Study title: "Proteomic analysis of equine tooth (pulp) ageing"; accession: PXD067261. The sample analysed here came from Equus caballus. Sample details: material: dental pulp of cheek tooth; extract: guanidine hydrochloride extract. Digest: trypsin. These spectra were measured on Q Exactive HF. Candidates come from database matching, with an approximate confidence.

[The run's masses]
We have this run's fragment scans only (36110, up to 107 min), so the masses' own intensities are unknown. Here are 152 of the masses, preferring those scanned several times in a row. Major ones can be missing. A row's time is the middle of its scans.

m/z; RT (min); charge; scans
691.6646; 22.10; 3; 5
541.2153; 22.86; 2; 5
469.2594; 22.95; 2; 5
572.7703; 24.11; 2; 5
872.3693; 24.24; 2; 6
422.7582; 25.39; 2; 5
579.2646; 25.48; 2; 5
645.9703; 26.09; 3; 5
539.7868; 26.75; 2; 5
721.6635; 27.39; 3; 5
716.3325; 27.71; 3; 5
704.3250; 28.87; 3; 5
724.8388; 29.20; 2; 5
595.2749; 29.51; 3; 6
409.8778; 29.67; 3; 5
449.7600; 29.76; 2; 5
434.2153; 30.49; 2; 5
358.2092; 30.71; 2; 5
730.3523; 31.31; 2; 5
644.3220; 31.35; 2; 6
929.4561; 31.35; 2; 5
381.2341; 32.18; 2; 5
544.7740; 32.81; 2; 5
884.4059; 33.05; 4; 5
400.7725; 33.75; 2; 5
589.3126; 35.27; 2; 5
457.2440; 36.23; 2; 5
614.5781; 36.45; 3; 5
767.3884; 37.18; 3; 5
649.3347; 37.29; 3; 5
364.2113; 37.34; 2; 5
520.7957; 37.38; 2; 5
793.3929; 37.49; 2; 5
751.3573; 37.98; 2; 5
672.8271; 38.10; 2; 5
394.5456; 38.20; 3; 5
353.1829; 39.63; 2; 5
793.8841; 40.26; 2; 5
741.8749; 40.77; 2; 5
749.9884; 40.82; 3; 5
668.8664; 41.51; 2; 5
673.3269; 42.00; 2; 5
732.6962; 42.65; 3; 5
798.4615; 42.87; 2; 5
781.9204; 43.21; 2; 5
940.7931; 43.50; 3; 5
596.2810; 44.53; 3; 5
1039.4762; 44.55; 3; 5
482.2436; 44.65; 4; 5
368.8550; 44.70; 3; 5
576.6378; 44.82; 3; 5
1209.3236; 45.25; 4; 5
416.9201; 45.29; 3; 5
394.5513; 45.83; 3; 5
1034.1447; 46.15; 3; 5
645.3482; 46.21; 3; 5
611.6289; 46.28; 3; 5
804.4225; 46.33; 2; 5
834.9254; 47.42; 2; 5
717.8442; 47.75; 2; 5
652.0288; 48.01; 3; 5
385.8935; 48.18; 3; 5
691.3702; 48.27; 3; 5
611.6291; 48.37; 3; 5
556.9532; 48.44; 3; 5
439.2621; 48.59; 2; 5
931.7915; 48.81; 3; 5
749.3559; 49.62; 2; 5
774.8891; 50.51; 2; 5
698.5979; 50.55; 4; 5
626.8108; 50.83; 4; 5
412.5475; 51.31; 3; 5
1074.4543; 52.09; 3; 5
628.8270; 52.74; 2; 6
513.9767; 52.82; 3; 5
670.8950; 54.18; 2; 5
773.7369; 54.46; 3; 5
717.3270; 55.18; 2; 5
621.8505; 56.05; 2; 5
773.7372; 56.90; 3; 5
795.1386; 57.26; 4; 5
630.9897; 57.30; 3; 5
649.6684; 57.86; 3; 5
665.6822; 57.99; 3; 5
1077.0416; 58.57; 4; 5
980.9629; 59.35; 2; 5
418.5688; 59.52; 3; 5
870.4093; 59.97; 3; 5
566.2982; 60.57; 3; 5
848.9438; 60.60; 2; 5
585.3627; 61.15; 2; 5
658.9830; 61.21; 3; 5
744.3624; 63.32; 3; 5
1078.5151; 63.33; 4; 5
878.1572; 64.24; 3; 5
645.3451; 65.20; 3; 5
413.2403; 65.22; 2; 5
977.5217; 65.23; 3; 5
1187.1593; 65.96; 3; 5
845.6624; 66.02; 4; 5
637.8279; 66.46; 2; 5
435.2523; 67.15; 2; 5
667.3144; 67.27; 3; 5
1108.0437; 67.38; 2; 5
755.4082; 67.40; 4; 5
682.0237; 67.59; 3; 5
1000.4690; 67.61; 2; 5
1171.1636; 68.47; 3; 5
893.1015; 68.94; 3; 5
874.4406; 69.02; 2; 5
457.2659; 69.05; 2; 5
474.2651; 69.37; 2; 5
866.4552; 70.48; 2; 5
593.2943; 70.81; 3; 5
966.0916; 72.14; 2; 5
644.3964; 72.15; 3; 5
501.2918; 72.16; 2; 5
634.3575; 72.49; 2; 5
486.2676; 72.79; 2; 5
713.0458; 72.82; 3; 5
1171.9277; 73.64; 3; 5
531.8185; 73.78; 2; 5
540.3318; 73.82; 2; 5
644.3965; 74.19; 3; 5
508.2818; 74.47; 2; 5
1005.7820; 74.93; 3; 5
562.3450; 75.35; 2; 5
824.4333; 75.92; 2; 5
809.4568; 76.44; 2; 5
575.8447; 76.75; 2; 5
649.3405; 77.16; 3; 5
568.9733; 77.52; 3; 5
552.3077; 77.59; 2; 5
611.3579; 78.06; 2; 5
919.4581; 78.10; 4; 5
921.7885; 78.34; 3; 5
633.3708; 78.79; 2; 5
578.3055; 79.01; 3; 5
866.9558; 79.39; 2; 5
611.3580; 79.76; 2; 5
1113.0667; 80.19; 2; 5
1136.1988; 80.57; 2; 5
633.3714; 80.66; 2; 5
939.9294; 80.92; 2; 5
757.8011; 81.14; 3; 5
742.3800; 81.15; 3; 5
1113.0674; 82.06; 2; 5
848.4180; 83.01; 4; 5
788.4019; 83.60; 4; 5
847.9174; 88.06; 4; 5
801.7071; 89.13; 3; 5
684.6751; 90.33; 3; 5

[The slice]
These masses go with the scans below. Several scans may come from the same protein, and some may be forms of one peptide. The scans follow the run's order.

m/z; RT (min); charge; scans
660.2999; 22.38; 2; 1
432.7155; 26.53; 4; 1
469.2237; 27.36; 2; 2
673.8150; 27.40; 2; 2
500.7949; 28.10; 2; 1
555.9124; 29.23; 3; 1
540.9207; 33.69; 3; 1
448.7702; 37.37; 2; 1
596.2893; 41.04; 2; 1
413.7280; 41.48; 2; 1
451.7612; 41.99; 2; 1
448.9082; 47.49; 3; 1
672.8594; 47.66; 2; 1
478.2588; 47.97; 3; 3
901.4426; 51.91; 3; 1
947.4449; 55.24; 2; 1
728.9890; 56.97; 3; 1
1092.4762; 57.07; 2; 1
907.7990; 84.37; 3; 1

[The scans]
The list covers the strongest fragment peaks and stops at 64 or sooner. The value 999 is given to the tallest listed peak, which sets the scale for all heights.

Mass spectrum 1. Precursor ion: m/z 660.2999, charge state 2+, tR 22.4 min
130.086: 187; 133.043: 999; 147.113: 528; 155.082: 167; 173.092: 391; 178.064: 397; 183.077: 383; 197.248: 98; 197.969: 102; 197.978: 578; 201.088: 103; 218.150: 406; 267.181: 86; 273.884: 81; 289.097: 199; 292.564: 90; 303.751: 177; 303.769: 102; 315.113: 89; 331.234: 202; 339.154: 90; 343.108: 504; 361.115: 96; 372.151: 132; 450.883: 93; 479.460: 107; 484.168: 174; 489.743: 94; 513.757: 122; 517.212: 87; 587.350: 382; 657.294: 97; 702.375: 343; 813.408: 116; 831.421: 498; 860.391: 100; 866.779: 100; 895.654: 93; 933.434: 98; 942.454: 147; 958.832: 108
First choice: EAC(+57.02)QEDGAQIAK
Reliability: 0.99
Alternative assignments: none
Fragment annotation:
m/z 130.086: y1-NH3
m/z 133.043: Imm-C(cam)
m/z 147.113: y1
m/z 173.092: a2
m/z 183.077: b2-H2O
m/z 201.088: b2
m/z 218.150: y2
m/z 289.097: int C(+57.02)Q
m/z 331.234: y3
m/z 343.108: b3-H2O
m/z 361.115: b3
m/z 372.151: int DGAQ
m/z 587.350: y6
m/z 702.375: y7
m/z 813.408: y8-H2O
m/z 831.421: y8
m/z 942.454: y9-NH3

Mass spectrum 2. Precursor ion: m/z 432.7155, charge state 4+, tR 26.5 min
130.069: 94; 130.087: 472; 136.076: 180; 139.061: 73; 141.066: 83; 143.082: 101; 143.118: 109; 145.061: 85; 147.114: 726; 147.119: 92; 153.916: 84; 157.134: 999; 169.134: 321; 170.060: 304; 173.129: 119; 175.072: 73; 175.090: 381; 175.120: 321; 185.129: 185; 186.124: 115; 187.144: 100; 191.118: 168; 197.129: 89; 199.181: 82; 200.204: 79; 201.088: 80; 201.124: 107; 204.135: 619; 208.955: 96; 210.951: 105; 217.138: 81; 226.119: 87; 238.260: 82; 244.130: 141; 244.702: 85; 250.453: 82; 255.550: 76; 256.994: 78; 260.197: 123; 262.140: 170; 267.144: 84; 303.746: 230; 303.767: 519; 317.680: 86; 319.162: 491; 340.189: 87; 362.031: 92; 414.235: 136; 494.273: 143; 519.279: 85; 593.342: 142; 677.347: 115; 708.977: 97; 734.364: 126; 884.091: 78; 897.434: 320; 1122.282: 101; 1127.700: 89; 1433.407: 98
First choice: ALMAAEDKYSQKEDK at M+1
Reliability: 0.90
Alternative assignments: none
Fragment annotation:
m/z 130.087: y1-NH3
m/z 136.076: Imm-Y
m/z 147.114: y1
m/z 157.134: a2
m/z 185.129: b2
m/z 244.130: y2-H2O
m/z 262.140: y2
m/z 519.279: y4
m/z 734.364: y6
m/z 897.434: y7

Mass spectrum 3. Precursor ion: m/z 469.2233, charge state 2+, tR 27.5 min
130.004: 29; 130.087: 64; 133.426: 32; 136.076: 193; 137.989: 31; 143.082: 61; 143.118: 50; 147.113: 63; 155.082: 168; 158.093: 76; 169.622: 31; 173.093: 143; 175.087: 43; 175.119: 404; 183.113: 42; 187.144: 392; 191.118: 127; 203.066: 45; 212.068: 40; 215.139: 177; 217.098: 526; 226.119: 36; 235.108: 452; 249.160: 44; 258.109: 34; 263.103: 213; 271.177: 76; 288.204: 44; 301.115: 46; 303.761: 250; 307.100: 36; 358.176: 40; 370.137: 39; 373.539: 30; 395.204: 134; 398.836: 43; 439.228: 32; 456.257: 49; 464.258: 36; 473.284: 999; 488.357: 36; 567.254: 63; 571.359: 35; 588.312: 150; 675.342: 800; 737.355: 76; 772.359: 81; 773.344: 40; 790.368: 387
First choice: FDSDGQLR
Reliability: 0.99
Alternative assignments: none
Fragment annotation:
m/z 158.093: y1-NH3
m/z 175.119: y1
m/z 203.066: int DS
m/z 235.108: a2
m/z 263.103: b2
m/z 271.177: y2-NH3
m/z 288.204: y2
m/z 301.115: int DGQ
m/z 456.257: y4-NH3
m/z 473.284: y4
m/z 588.312: y5
m/z 675.342: y6
m/z 772.359: y7-H2O
m/z 773.344: y7-NH3
m/z 790.368: y7

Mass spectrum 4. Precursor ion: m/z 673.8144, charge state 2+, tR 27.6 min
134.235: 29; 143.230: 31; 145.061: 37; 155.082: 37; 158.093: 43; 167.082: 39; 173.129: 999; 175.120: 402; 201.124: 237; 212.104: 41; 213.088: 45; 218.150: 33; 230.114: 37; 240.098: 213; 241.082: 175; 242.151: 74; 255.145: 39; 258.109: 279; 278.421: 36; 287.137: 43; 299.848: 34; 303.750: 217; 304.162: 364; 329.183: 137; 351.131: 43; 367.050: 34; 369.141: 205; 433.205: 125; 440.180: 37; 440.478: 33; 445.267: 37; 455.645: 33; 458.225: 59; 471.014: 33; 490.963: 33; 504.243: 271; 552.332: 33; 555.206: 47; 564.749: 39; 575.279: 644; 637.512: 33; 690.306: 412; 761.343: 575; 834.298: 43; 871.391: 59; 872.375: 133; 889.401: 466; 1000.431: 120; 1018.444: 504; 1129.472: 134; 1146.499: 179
First choice: SLQEQADAAEER
Reliability: 0.99
Alternative assignments: none
Fragment annotation:
m/z 158.093: y1-NH3
m/z 173.129: a2
m/z 175.120: y1
m/z 201.124: b2
m/z 230.114: int QE-CO
m/z 240.098: int QE-H2O
m/z 242.151: int LQ
m/z 258.109: int QE
m/z 287.137: y2-NH3
m/z 304.162: y2
m/z 329.183: b3
m/z 433.205: y3
m/z 458.225: b4
m/z 504.243: y4
m/z 564.749: y10-H2O++
m/z 575.279: y5
m/z 690.306: y6
m/z 761.343: y7
m/z 871.391: y8-H2O
m/z 872.375: y8-NH3
m/z 889.401: y8
m/z 1000.431: y9-H2O
m/z 1018.444: y9
m/z 1129.472: y10-NH3
m/z 1146.499: y10

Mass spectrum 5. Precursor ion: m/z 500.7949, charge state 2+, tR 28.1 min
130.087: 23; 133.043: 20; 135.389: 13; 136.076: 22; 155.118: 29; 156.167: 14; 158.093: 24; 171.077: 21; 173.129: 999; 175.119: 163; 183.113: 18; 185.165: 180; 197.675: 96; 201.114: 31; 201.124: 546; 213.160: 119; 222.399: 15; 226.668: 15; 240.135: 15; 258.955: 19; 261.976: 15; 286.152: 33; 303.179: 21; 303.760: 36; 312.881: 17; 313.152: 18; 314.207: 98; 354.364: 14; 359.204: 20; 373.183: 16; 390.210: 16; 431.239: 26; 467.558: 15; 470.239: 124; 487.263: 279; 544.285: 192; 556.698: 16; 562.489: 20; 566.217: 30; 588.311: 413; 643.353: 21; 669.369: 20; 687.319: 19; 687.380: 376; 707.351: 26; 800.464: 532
First choice: TVIVTPSQR
Reliability: 0.99
Alternative assignments: none
Fragment annotation:
m/z 158.093: y1-NH3
m/z 173.129: a2
m/z 175.119: y1
m/z 183.113: b2-H2O
m/z 185.165: int VI-CO
m/z 201.124: b2
m/z 213.160: int VI
m/z 286.152: y2-NH3
m/z 303.179: y2
m/z 313.152: int PSQ
m/z 314.207: b3
m/z 373.183: y3-NH3
m/z 390.210: y3
m/z 470.239: y4-NH3
m/z 487.263: y4
m/z 588.311: y5
m/z 669.369: y6-H2O
m/z 687.380: y6
m/z 800.464: y7

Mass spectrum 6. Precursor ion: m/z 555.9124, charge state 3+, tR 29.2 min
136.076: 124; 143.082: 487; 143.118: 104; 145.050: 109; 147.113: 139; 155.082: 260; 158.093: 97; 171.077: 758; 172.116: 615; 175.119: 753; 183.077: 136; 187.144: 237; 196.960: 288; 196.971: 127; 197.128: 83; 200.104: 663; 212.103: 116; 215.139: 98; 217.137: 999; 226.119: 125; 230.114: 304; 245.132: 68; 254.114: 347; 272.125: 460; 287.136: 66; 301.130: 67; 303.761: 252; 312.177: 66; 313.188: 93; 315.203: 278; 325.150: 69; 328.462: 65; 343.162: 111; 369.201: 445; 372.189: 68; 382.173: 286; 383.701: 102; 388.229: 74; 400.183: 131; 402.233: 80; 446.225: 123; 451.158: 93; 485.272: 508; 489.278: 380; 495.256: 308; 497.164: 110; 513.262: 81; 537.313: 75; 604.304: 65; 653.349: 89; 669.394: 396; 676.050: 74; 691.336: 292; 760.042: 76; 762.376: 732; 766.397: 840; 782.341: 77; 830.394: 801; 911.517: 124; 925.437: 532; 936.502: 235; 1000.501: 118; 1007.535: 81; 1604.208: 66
First choice: MIEDDHYASDTAAAR
Reliability: 0.99
Alternative assignments: none
Fragment annotation:
m/z 136.076: Imm-Y
m/z 158.093: y1-NH3
m/z 175.119: y1
m/z 217.137: a2
m/z 245.132: b2
m/z 388.229: y4
m/z 489.278: y5
m/z 497.164: int EDDH
m/z 604.304: y6
m/z 691.336: y7
m/z 762.376: y8
m/z 925.437: y9
Probably mixed in: AQLEPVASPAK (2+, m/z 555.81): y1 147.113, b2 200.104, b3 313.188, y3 315.203, y4 402.233, y7 669.394, y9 911.517

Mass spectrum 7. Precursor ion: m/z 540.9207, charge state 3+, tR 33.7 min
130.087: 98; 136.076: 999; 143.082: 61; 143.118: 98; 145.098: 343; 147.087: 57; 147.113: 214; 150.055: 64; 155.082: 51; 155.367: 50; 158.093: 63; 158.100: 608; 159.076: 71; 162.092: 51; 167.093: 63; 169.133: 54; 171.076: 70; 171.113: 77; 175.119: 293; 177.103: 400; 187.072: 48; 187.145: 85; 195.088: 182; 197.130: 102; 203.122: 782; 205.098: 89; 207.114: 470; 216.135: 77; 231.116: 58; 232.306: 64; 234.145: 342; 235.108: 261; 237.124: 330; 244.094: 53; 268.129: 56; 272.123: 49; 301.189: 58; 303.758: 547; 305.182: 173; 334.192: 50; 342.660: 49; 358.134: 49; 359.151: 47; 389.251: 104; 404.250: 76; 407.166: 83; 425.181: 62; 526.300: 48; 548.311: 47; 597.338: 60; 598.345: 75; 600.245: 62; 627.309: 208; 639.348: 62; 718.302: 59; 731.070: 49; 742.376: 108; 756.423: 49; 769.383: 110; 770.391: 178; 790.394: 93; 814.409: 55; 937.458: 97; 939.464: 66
First choice: MVEEGHFAAEDVASK at M+1
Reliability: 0.99
Alternative assignments: none
Fragment annotation:
m/z 130.087: y1-NH3
m/z 147.113: y1
m/z 203.122: a2
m/z 216.135: y2-H2O
m/z 231.116: b2
m/z 234.145: y2
m/z 272.123: int AAE
m/z 305.182: y3
m/z 404.250: y4
m/z 790.394: y8
m/z 937.458: y9

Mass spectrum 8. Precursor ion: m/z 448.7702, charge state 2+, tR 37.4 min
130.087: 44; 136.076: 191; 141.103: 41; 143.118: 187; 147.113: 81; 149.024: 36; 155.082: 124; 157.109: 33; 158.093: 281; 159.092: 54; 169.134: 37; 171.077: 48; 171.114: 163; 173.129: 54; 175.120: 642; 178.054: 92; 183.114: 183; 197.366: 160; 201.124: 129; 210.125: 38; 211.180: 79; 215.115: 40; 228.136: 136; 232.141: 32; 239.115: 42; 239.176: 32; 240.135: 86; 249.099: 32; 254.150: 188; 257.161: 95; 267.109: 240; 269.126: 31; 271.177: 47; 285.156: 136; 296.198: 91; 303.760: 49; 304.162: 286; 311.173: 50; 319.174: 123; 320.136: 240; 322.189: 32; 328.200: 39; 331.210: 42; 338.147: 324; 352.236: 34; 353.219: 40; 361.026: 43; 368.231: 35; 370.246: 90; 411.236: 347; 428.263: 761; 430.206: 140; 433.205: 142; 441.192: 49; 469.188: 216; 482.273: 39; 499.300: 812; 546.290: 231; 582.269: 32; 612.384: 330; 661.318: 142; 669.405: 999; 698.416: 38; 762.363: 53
First choice: GGLGLAPGVR
Reliability: 0.99
Alternative assignments: none
Fragment annotation:
m/z 143.118: int GL-CO
m/z 155.082: int PG
m/z 157.109: y1-H2O
m/z 158.093: y1-NH3
m/z 171.114: int GL
m/z 175.120: y1
m/z 210.125: b3-H2O
m/z 228.136: b3
m/z 254.150: int PGV
m/z 257.161: y2-NH3
m/z 285.156: b4
m/z 331.210: y3
m/z 411.236: y4-NH3
m/z 428.263: y4
m/z 482.273: y5-NH3
m/z 499.300: y5
m/z 612.384: y6
m/z 669.405: y7

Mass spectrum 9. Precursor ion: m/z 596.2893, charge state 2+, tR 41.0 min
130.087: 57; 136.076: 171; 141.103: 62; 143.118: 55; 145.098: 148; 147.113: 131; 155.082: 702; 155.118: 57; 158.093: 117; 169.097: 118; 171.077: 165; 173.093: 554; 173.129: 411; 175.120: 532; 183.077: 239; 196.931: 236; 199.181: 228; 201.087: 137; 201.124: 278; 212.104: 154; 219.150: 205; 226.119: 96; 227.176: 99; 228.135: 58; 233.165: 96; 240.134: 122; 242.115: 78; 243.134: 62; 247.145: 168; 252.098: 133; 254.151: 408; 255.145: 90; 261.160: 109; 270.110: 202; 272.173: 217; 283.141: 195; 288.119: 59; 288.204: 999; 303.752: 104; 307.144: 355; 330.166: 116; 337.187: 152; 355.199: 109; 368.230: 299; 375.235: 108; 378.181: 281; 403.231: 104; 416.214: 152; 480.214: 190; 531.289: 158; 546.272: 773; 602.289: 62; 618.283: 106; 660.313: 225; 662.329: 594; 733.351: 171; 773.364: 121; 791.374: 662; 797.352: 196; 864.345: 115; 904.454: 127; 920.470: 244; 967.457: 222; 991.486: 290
First choice: EASLEMQDLR
Reliability: 0.99
Alternative assignments: none
Fragment annotation:
m/z 158.093: y1-NH3
m/z 173.093: a2
m/z 175.120: y1
m/z 183.077: b2-H2O
m/z 201.087: b2
m/z 270.110: b3-H2O
m/z 288.119: b3
m/z 288.204: y2
m/z 330.166: int SLE
m/z 403.231: y3
m/z 531.289: y4
m/z 662.329: y5
m/z 773.364: y6-H2O
m/z 791.374: y6
m/z 904.454: y7
m/z 991.486: y8
Probably mixed in: ATVFLNPAAC(+57.02)K (2+, m/z 596.32): y1 147.113, y2 307.144, y3 378.181, y5 546.272, y6 660.313, y8 920.470

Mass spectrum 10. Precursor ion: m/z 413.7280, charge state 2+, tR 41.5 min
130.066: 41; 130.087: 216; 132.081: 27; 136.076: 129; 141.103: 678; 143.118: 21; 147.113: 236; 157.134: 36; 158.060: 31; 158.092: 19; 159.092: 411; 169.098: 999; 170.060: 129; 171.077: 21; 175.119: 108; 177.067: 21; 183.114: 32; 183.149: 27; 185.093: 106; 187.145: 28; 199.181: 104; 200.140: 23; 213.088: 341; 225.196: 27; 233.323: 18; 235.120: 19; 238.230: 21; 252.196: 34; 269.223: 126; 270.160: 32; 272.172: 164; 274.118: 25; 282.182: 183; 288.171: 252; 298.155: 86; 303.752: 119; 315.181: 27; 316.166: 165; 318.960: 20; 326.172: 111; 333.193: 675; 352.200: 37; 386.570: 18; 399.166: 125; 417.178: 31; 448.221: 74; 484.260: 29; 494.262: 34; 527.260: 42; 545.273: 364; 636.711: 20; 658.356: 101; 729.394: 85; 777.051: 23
First choice: PALPDWK
Reliability: 0.99
Alternative assignments: none
Fragment annotation:
m/z 130.087: y1-NH3
m/z 141.103: a2
m/z 147.113: y1
m/z 159.092: Imm-W
m/z 169.098: b2
m/z 185.093: int PD-CO
m/z 213.088: int PD
m/z 282.182: b3
m/z 315.181: y2-H2O
m/z 316.166: y2-NH3
m/z 326.172: int LPD
m/z 333.193: y2
m/z 399.166: int PDW
m/z 448.221: y3
m/z 494.262: b5
m/z 527.260: y4-H2O
m/z 545.273: y4
m/z 658.356: y5
m/z 729.394: y6

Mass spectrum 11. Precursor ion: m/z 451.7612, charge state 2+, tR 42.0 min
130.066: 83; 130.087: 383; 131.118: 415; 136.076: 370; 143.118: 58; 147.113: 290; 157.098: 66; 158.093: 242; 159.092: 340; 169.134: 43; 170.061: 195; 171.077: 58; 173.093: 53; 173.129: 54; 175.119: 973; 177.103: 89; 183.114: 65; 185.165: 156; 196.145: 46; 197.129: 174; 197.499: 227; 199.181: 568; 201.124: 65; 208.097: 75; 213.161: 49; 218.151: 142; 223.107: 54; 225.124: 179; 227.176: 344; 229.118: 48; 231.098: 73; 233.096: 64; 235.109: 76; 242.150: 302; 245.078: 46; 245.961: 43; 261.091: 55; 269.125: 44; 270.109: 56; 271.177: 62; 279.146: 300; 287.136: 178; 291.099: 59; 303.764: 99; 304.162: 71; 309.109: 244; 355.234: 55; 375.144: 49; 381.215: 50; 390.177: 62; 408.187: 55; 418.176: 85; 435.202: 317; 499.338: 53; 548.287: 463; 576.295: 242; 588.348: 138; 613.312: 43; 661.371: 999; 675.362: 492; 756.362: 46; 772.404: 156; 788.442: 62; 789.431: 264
First choice: IQLIMER
Reliability: 0.98
Alternative assignments: none
Fragment annotation:
m/z 158.093: y1-NH3
m/z 175.119: y1
m/z 225.124: b2-NH3
m/z 242.150: b2
m/z 287.136: y2-NH3
m/z 304.162: y2
m/z 355.234: b3
m/z 418.176: y3-NH3
m/z 435.202: y3
m/z 548.287: y4
m/z 661.371: y5
m/z 772.404: y6-NH3
m/z 789.431: y6

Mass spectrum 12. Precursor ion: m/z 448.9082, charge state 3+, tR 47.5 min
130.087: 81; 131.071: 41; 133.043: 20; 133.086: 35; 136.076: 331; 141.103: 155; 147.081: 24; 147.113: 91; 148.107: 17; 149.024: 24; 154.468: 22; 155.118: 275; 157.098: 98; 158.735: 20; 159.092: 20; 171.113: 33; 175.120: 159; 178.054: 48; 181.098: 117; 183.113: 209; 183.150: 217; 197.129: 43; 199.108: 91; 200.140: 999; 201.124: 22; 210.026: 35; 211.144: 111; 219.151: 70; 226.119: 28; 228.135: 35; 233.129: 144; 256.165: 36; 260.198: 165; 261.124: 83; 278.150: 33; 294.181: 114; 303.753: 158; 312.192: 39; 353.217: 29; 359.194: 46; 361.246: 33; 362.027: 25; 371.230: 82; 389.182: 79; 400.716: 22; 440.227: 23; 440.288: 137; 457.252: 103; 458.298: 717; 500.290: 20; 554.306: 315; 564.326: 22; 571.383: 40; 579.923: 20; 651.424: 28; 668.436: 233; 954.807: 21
First choice: GVVFPYQPPQGR
Reliability: 0.98
Alternative assignments: none
Fragment annotation:
m/z 136.076: Imm-Y
m/z 157.098: b2
m/z 175.120: y1
m/z 256.165: b3
m/z 440.227: y4-NH3
m/z 457.252: y4
m/z 500.290: b5
m/z 554.306: y5
Probably mixed in: NIPIPTLK (2+, m/z 448.29): y1 147.113, b2 228.135, y2 260.198, y3 361.246, y4 458.298, y5 571.383, y6 668.436

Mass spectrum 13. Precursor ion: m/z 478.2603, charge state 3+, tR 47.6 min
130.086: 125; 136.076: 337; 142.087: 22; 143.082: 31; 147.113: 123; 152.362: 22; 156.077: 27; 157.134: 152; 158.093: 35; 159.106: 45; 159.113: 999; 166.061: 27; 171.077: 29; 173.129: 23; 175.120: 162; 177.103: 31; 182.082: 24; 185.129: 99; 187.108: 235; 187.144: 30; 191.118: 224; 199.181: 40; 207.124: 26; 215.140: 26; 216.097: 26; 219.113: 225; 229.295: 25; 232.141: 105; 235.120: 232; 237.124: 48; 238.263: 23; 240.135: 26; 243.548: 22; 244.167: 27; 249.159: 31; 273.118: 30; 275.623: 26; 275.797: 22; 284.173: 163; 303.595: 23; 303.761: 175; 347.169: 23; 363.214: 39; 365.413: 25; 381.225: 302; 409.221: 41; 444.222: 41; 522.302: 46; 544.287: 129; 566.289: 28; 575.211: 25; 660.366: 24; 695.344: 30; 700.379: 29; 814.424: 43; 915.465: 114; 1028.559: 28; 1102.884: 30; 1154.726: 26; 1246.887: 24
First choice: SVFALTNGVYPHK
Reliability: 0.99
Alternative assignments: none
Fragment annotation:
m/z 130.086: y1-NH3
m/z 136.076: Imm-Y
m/z 147.113: y1
m/z 157.134: int AL-CO
m/z 159.113: a2
m/z 185.129: int AL
m/z 187.108: b2
m/z 187.144: int LT-CO
m/z 191.118: y3++
m/z 207.124: int PH-CO
m/z 215.140: int LT
m/z 216.097: int TN
m/z 219.113: int FA
m/z 235.120: int PH
m/z 273.118: int TNG
m/z 284.173: y2
m/z 363.214: y3-H2O
m/z 381.225: y3
m/z 544.287: y4
m/z 700.379: y6
m/z 814.424: y7
m/z 915.465: y8
m/z 1028.559: y9

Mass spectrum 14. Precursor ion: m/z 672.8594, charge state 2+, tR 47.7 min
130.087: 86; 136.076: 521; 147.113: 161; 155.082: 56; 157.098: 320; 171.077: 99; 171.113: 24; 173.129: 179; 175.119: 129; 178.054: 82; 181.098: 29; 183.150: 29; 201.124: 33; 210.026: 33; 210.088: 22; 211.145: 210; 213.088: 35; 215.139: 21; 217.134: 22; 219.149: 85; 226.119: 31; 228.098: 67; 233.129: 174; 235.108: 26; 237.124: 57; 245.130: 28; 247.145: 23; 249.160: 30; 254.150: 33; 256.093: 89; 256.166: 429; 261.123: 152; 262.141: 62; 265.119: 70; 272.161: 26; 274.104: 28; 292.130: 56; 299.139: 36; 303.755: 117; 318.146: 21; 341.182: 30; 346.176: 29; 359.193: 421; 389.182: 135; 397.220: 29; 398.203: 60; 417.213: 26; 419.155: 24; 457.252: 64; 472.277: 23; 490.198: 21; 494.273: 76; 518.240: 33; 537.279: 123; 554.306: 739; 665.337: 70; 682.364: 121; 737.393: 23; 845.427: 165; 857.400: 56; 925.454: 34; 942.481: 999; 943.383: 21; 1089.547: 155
Same neutral mass as scan 12, at another charge and at about the same time. Shared peaks include that scan's b2, b3, y1, y4 and y5.
First choice: GVVFPYQPPQGR
Reliability: 0.99
Alternative assignments: none
Fragment annotation:
m/z 136.076: Imm-Y
m/z 157.098: b2
m/z 175.119: y1
m/z 217.134: int FP-CO
m/z 219.149: int VF-CO
m/z 226.119: int QP
m/z 233.129: int PY-CO
m/z 245.130: int FP
m/z 247.145: int VF
m/z 256.166: b3
m/z 261.123: int PY
m/z 292.130: int YQ
m/z 389.182: int PYQ
m/z 457.252: y4
m/z 537.279: y5-NH3
m/z 554.306: y5
m/z 665.337: y6-NH3
m/z 682.364: y6
m/z 845.427: y7
m/z 925.454: y8-NH3
m/z 942.481: y8
m/z 1089.547: y9

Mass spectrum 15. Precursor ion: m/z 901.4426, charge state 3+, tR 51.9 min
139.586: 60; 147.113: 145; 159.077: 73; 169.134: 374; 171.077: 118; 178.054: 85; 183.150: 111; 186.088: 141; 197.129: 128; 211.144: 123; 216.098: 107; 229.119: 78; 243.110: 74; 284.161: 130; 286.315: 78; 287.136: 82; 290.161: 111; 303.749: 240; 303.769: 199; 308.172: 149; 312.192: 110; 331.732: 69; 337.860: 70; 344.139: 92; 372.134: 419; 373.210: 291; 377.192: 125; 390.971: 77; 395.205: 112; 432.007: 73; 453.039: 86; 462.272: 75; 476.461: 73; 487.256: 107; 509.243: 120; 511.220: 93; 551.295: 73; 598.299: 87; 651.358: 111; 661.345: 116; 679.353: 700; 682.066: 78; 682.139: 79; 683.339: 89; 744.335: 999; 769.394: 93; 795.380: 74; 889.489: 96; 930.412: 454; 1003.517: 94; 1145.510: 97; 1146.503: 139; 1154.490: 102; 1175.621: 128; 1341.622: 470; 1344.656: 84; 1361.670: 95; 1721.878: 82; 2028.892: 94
First choice: GLHSVGQPLTGQGEPVSQWPC(+57.02)NPEK
Reliability: 0.99
Alternative assignments: none
Fragment annotation:
m/z 147.113: y1
m/z 159.077: int TG
m/z 169.134: int PV-CO
m/z 183.150: int PL-CO
m/z 186.088: int GQ
m/z 197.129: int PV
m/z 211.144: int PL
m/z 216.098: int SQ
m/z 243.110: int GQG
m/z 284.161: int PVS
m/z 287.136: int TGQ
m/z 290.161: b3-H2O
m/z 308.172: b3
m/z 312.192: int PLT
m/z 372.134: int PC(+57.02)N
m/z 373.210: y3
m/z 377.192: b4-H2O
m/z 395.205: b4
m/z 487.256: y4
m/z 551.295: b6
m/z 598.299: int PVSQW
m/z 651.358: a7
m/z 661.345: b7-H2O
m/z 679.353: b7
m/z 744.335: y6
m/z 889.489: b9
m/z 930.412: y7
m/z 1145.510: y9
m/z 1175.621: b12
m/z 1341.622: y11
m/z 1344.656: b14-NH3
m/z 1361.670: b14

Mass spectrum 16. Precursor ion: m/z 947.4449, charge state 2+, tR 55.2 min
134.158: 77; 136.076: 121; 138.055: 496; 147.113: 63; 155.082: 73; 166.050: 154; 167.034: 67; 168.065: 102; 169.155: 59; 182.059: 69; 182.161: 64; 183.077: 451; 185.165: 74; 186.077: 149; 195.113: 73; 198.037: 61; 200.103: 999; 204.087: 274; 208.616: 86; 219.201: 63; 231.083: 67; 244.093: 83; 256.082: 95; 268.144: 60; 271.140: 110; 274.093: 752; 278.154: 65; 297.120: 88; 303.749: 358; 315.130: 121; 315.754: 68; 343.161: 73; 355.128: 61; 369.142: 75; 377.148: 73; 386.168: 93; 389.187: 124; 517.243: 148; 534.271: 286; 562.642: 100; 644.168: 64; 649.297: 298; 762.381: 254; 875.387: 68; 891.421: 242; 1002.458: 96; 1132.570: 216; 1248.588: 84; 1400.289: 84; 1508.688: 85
First choice: AQADFNDLQELDQQMK
Reliability: 0.90
Alternative assignments: none
Fragment annotation:
m/z 147.113: y1
m/z 183.077: b2-NH3
m/z 200.103: b2
m/z 244.093: int DQ
m/z 271.140: b3
m/z 278.154: y2
m/z 315.130: int QAD
m/z 343.161: int NDL
m/z 369.142: b4-NH3
m/z 377.148: int DFN
m/z 386.168: b4
m/z 389.187: y3-NH3
m/z 517.243: y4-NH3
m/z 534.271: y4
m/z 649.297: y5
m/z 762.381: y6
m/z 875.387: b8
m/z 891.421: y7
m/z 1002.458: y8-NH3
m/z 1132.570: y9

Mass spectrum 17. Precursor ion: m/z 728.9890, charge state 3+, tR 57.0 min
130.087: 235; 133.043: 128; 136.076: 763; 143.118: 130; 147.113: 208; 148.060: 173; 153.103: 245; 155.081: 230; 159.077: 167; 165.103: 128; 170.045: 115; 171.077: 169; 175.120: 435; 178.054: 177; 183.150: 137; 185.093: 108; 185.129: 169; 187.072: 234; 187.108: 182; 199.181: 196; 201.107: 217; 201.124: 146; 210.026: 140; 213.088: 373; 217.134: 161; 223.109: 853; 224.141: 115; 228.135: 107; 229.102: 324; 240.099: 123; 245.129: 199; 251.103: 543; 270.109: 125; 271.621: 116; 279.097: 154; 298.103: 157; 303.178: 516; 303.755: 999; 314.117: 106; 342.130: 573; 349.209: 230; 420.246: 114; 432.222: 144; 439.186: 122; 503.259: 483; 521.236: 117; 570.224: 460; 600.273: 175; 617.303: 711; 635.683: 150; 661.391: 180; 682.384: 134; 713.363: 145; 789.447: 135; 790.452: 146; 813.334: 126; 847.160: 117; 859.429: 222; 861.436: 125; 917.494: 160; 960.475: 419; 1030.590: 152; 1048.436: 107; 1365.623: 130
First choice: SYPMPDEPFC(+57.02)TELNAEQR at M+1
Reliability: 0.90
Alternative assignments: none
Fragment annotation:
m/z 133.043: Imm-C(cam)
m/z 136.076: Imm-Y
m/z 175.120: y1
m/z 223.109: a2
m/z 251.103: b2
m/z 303.178: y2
m/z 342.130: int PDE
m/z 432.222: y3
m/z 439.186: int PDEP
m/z 503.259: y4
m/z 570.224: int PMPDE
m/z 600.273: y5-NH3
m/z 617.303: y5
m/z 713.363: y6-NH3
m/z 859.429: y7
m/z 960.475: y8

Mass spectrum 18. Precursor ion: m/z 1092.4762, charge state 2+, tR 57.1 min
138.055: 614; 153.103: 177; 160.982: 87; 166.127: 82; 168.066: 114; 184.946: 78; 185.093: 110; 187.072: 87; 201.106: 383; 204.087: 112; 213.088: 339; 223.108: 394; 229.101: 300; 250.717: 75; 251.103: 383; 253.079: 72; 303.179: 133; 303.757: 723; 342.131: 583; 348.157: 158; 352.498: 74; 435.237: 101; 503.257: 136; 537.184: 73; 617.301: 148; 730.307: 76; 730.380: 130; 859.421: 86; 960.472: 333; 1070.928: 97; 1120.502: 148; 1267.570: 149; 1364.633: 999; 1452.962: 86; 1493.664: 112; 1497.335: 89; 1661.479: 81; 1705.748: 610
First choice: SYPMPDEPFC(+57.02)TELNAEQR
Reliability: 0.99
Alternative assignments: none
Fragment annotation:
m/z 185.093: int PD-CO
m/z 201.106: int PM-CO
m/z 213.088: int PD
m/z 223.108: a2
m/z 229.101: int PM
m/z 251.103: b2
m/z 303.179: y2
m/z 342.131: int PDE
m/z 348.157: b3
m/z 503.257: y4
m/z 617.301: y5
m/z 730.380: y6
m/z 859.421: y7
m/z 960.472: y8
m/z 1120.502: y9
m/z 1267.570: y10
m/z 1364.633: y11
m/z 1493.664: y12
m/z 1705.748: y14

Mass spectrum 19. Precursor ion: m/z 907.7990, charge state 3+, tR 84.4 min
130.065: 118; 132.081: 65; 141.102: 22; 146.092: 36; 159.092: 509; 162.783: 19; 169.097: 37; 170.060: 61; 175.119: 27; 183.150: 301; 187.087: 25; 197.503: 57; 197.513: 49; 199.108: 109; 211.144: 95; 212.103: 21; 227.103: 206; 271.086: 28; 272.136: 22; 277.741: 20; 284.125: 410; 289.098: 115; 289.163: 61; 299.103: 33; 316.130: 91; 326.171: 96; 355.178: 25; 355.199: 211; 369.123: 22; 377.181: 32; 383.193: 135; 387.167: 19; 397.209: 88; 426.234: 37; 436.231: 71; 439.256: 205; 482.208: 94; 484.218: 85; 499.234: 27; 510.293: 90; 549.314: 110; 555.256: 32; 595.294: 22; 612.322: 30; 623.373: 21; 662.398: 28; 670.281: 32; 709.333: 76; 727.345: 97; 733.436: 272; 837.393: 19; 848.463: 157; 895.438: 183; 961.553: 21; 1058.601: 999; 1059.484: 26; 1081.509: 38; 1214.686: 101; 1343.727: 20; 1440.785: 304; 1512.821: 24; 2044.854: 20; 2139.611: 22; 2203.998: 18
First choice: QC(+57.02)PIIDPAWEAPEGVPIDAIIFGGR
Reliability: 0.99
Alternative assignments: none
Fragment annotation:
m/z 141.102: int PA-CO
m/z 159.092: Imm-W
m/z 169.097: int PA
m/z 175.119: y1
m/z 183.150: int PI-CO
m/z 199.108: int PE-CO
m/z 211.144: int PI
m/z 227.103: int PE
m/z 271.086: b2-H2O
m/z 272.136: y3-NH3
m/z 284.125: int DPA
m/z 289.098: b2
m/z 289.163: y3
m/z 316.130: int WE
m/z 326.171: int IDP
m/z 355.178: int PAW
m/z 369.123: b3-NH3
m/z 383.193: int PEGV
m/z 387.167: int AWE
m/z 397.209: int IDPA
m/z 436.231: y4
m/z 439.256: int PIID
m/z 482.208: b4-NH3
m/z 484.218: int PAWE
m/z 499.234: b4
m/z 510.293: int PIDAI
m/z 549.314: y5
m/z 555.256: int PAWEA
m/z 595.294: b5-NH3
m/z 612.322: b5
m/z 623.373: int PIDAII
m/z 662.398: y6
m/z 709.333: b6-H2O
m/z 727.345: b6
m/z 733.436: y7
m/z 848.463: y8
m/z 895.438: b8
m/z 961.553: y9
m/z 1058.601: y10
m/z 1081.509: b9
m/z 1214.686: y12
m/z 1343.727: y13
m/z 1440.785: y14

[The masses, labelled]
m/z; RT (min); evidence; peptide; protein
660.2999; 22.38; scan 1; EAC(+57.02)QEDGAQIAK; HAPLN3
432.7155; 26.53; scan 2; ALMAAEDKYSQKEDK at M+1; TPM1
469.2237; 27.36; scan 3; FDSDGQLR; PCK2
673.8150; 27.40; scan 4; SLQEQADAAEER; TPM1
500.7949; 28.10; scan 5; TVIVTPSQR; PCK2
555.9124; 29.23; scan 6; MIEDDHYASDTAAAR; SPTA1
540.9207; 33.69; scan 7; MVEEGHFAAEDVASK at M+1; SPTA1
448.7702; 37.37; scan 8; GGLGLAPGVR; HAPLN3
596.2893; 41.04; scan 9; EASLEMQDLR; HAPLN3
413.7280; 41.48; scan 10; PALPDWK; PCK2
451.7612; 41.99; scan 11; IQLIMER; SPTA1
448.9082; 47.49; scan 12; GVVFPYQPPQGR; HAPLN3
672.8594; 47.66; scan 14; GVVFPYQPPQGR; HAPLN3
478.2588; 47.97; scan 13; SVFALTNGVYPHK; 60S ribosomal protein L6 (A0A9L0TLM5)
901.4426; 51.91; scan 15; GLHSVGQPLTGQGEPVSQWPC(+57.02)NPEK; PCK2
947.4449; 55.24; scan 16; AQADFNDLQELDQQMK; SPTA1
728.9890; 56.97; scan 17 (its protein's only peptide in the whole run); SYPMPDEPFC(+57.02)TELNAEQR at M+1; COX4I2 (rests on one peptide)
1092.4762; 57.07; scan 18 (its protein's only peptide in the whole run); SYPMPDEPFC(+57.02)TELNAEQR; COX4I2 (rests on one peptide)
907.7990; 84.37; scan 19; QC(+57.02)PIIDPAWEAPEGVPIDAIIFGGR; PCK2

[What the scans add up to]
- Scans 1, 8, 9, 12 and 14: 4 peptides of Hyaluronan and proteoglycan link protein 3 (HAPLN3, A0A5F5PRS6). These scans cover residues 178-187, 215-226, 284-293 and 334-345 of its 410 residues.
- Scans 2 and 4: 2 peptides of Tropomyosin 1 (TPM1, A0A3Q2GX84). These scans cover residues 16-27 and 170-184 of its 245 residues.
- Scans 3, 5, 10, 15 and 19: 5 peptides of Phosphoenolpyruvate carboxykinase [GTP], mitochondrial (PCK2, A0A3Q2GWV9). These scans cover residues 115-123, 216-240, 322-328, 341-348 and 436-460 of its 646 residues.
- Scans 6, 7, 11 and 16: 4 peptides of Spectrin alpha, erythrocytic 1 (SPTA1, F6ZK25). These scans cover residues 638-652, 840-846, 850-864 and 2084-2099 of its 2320 residues.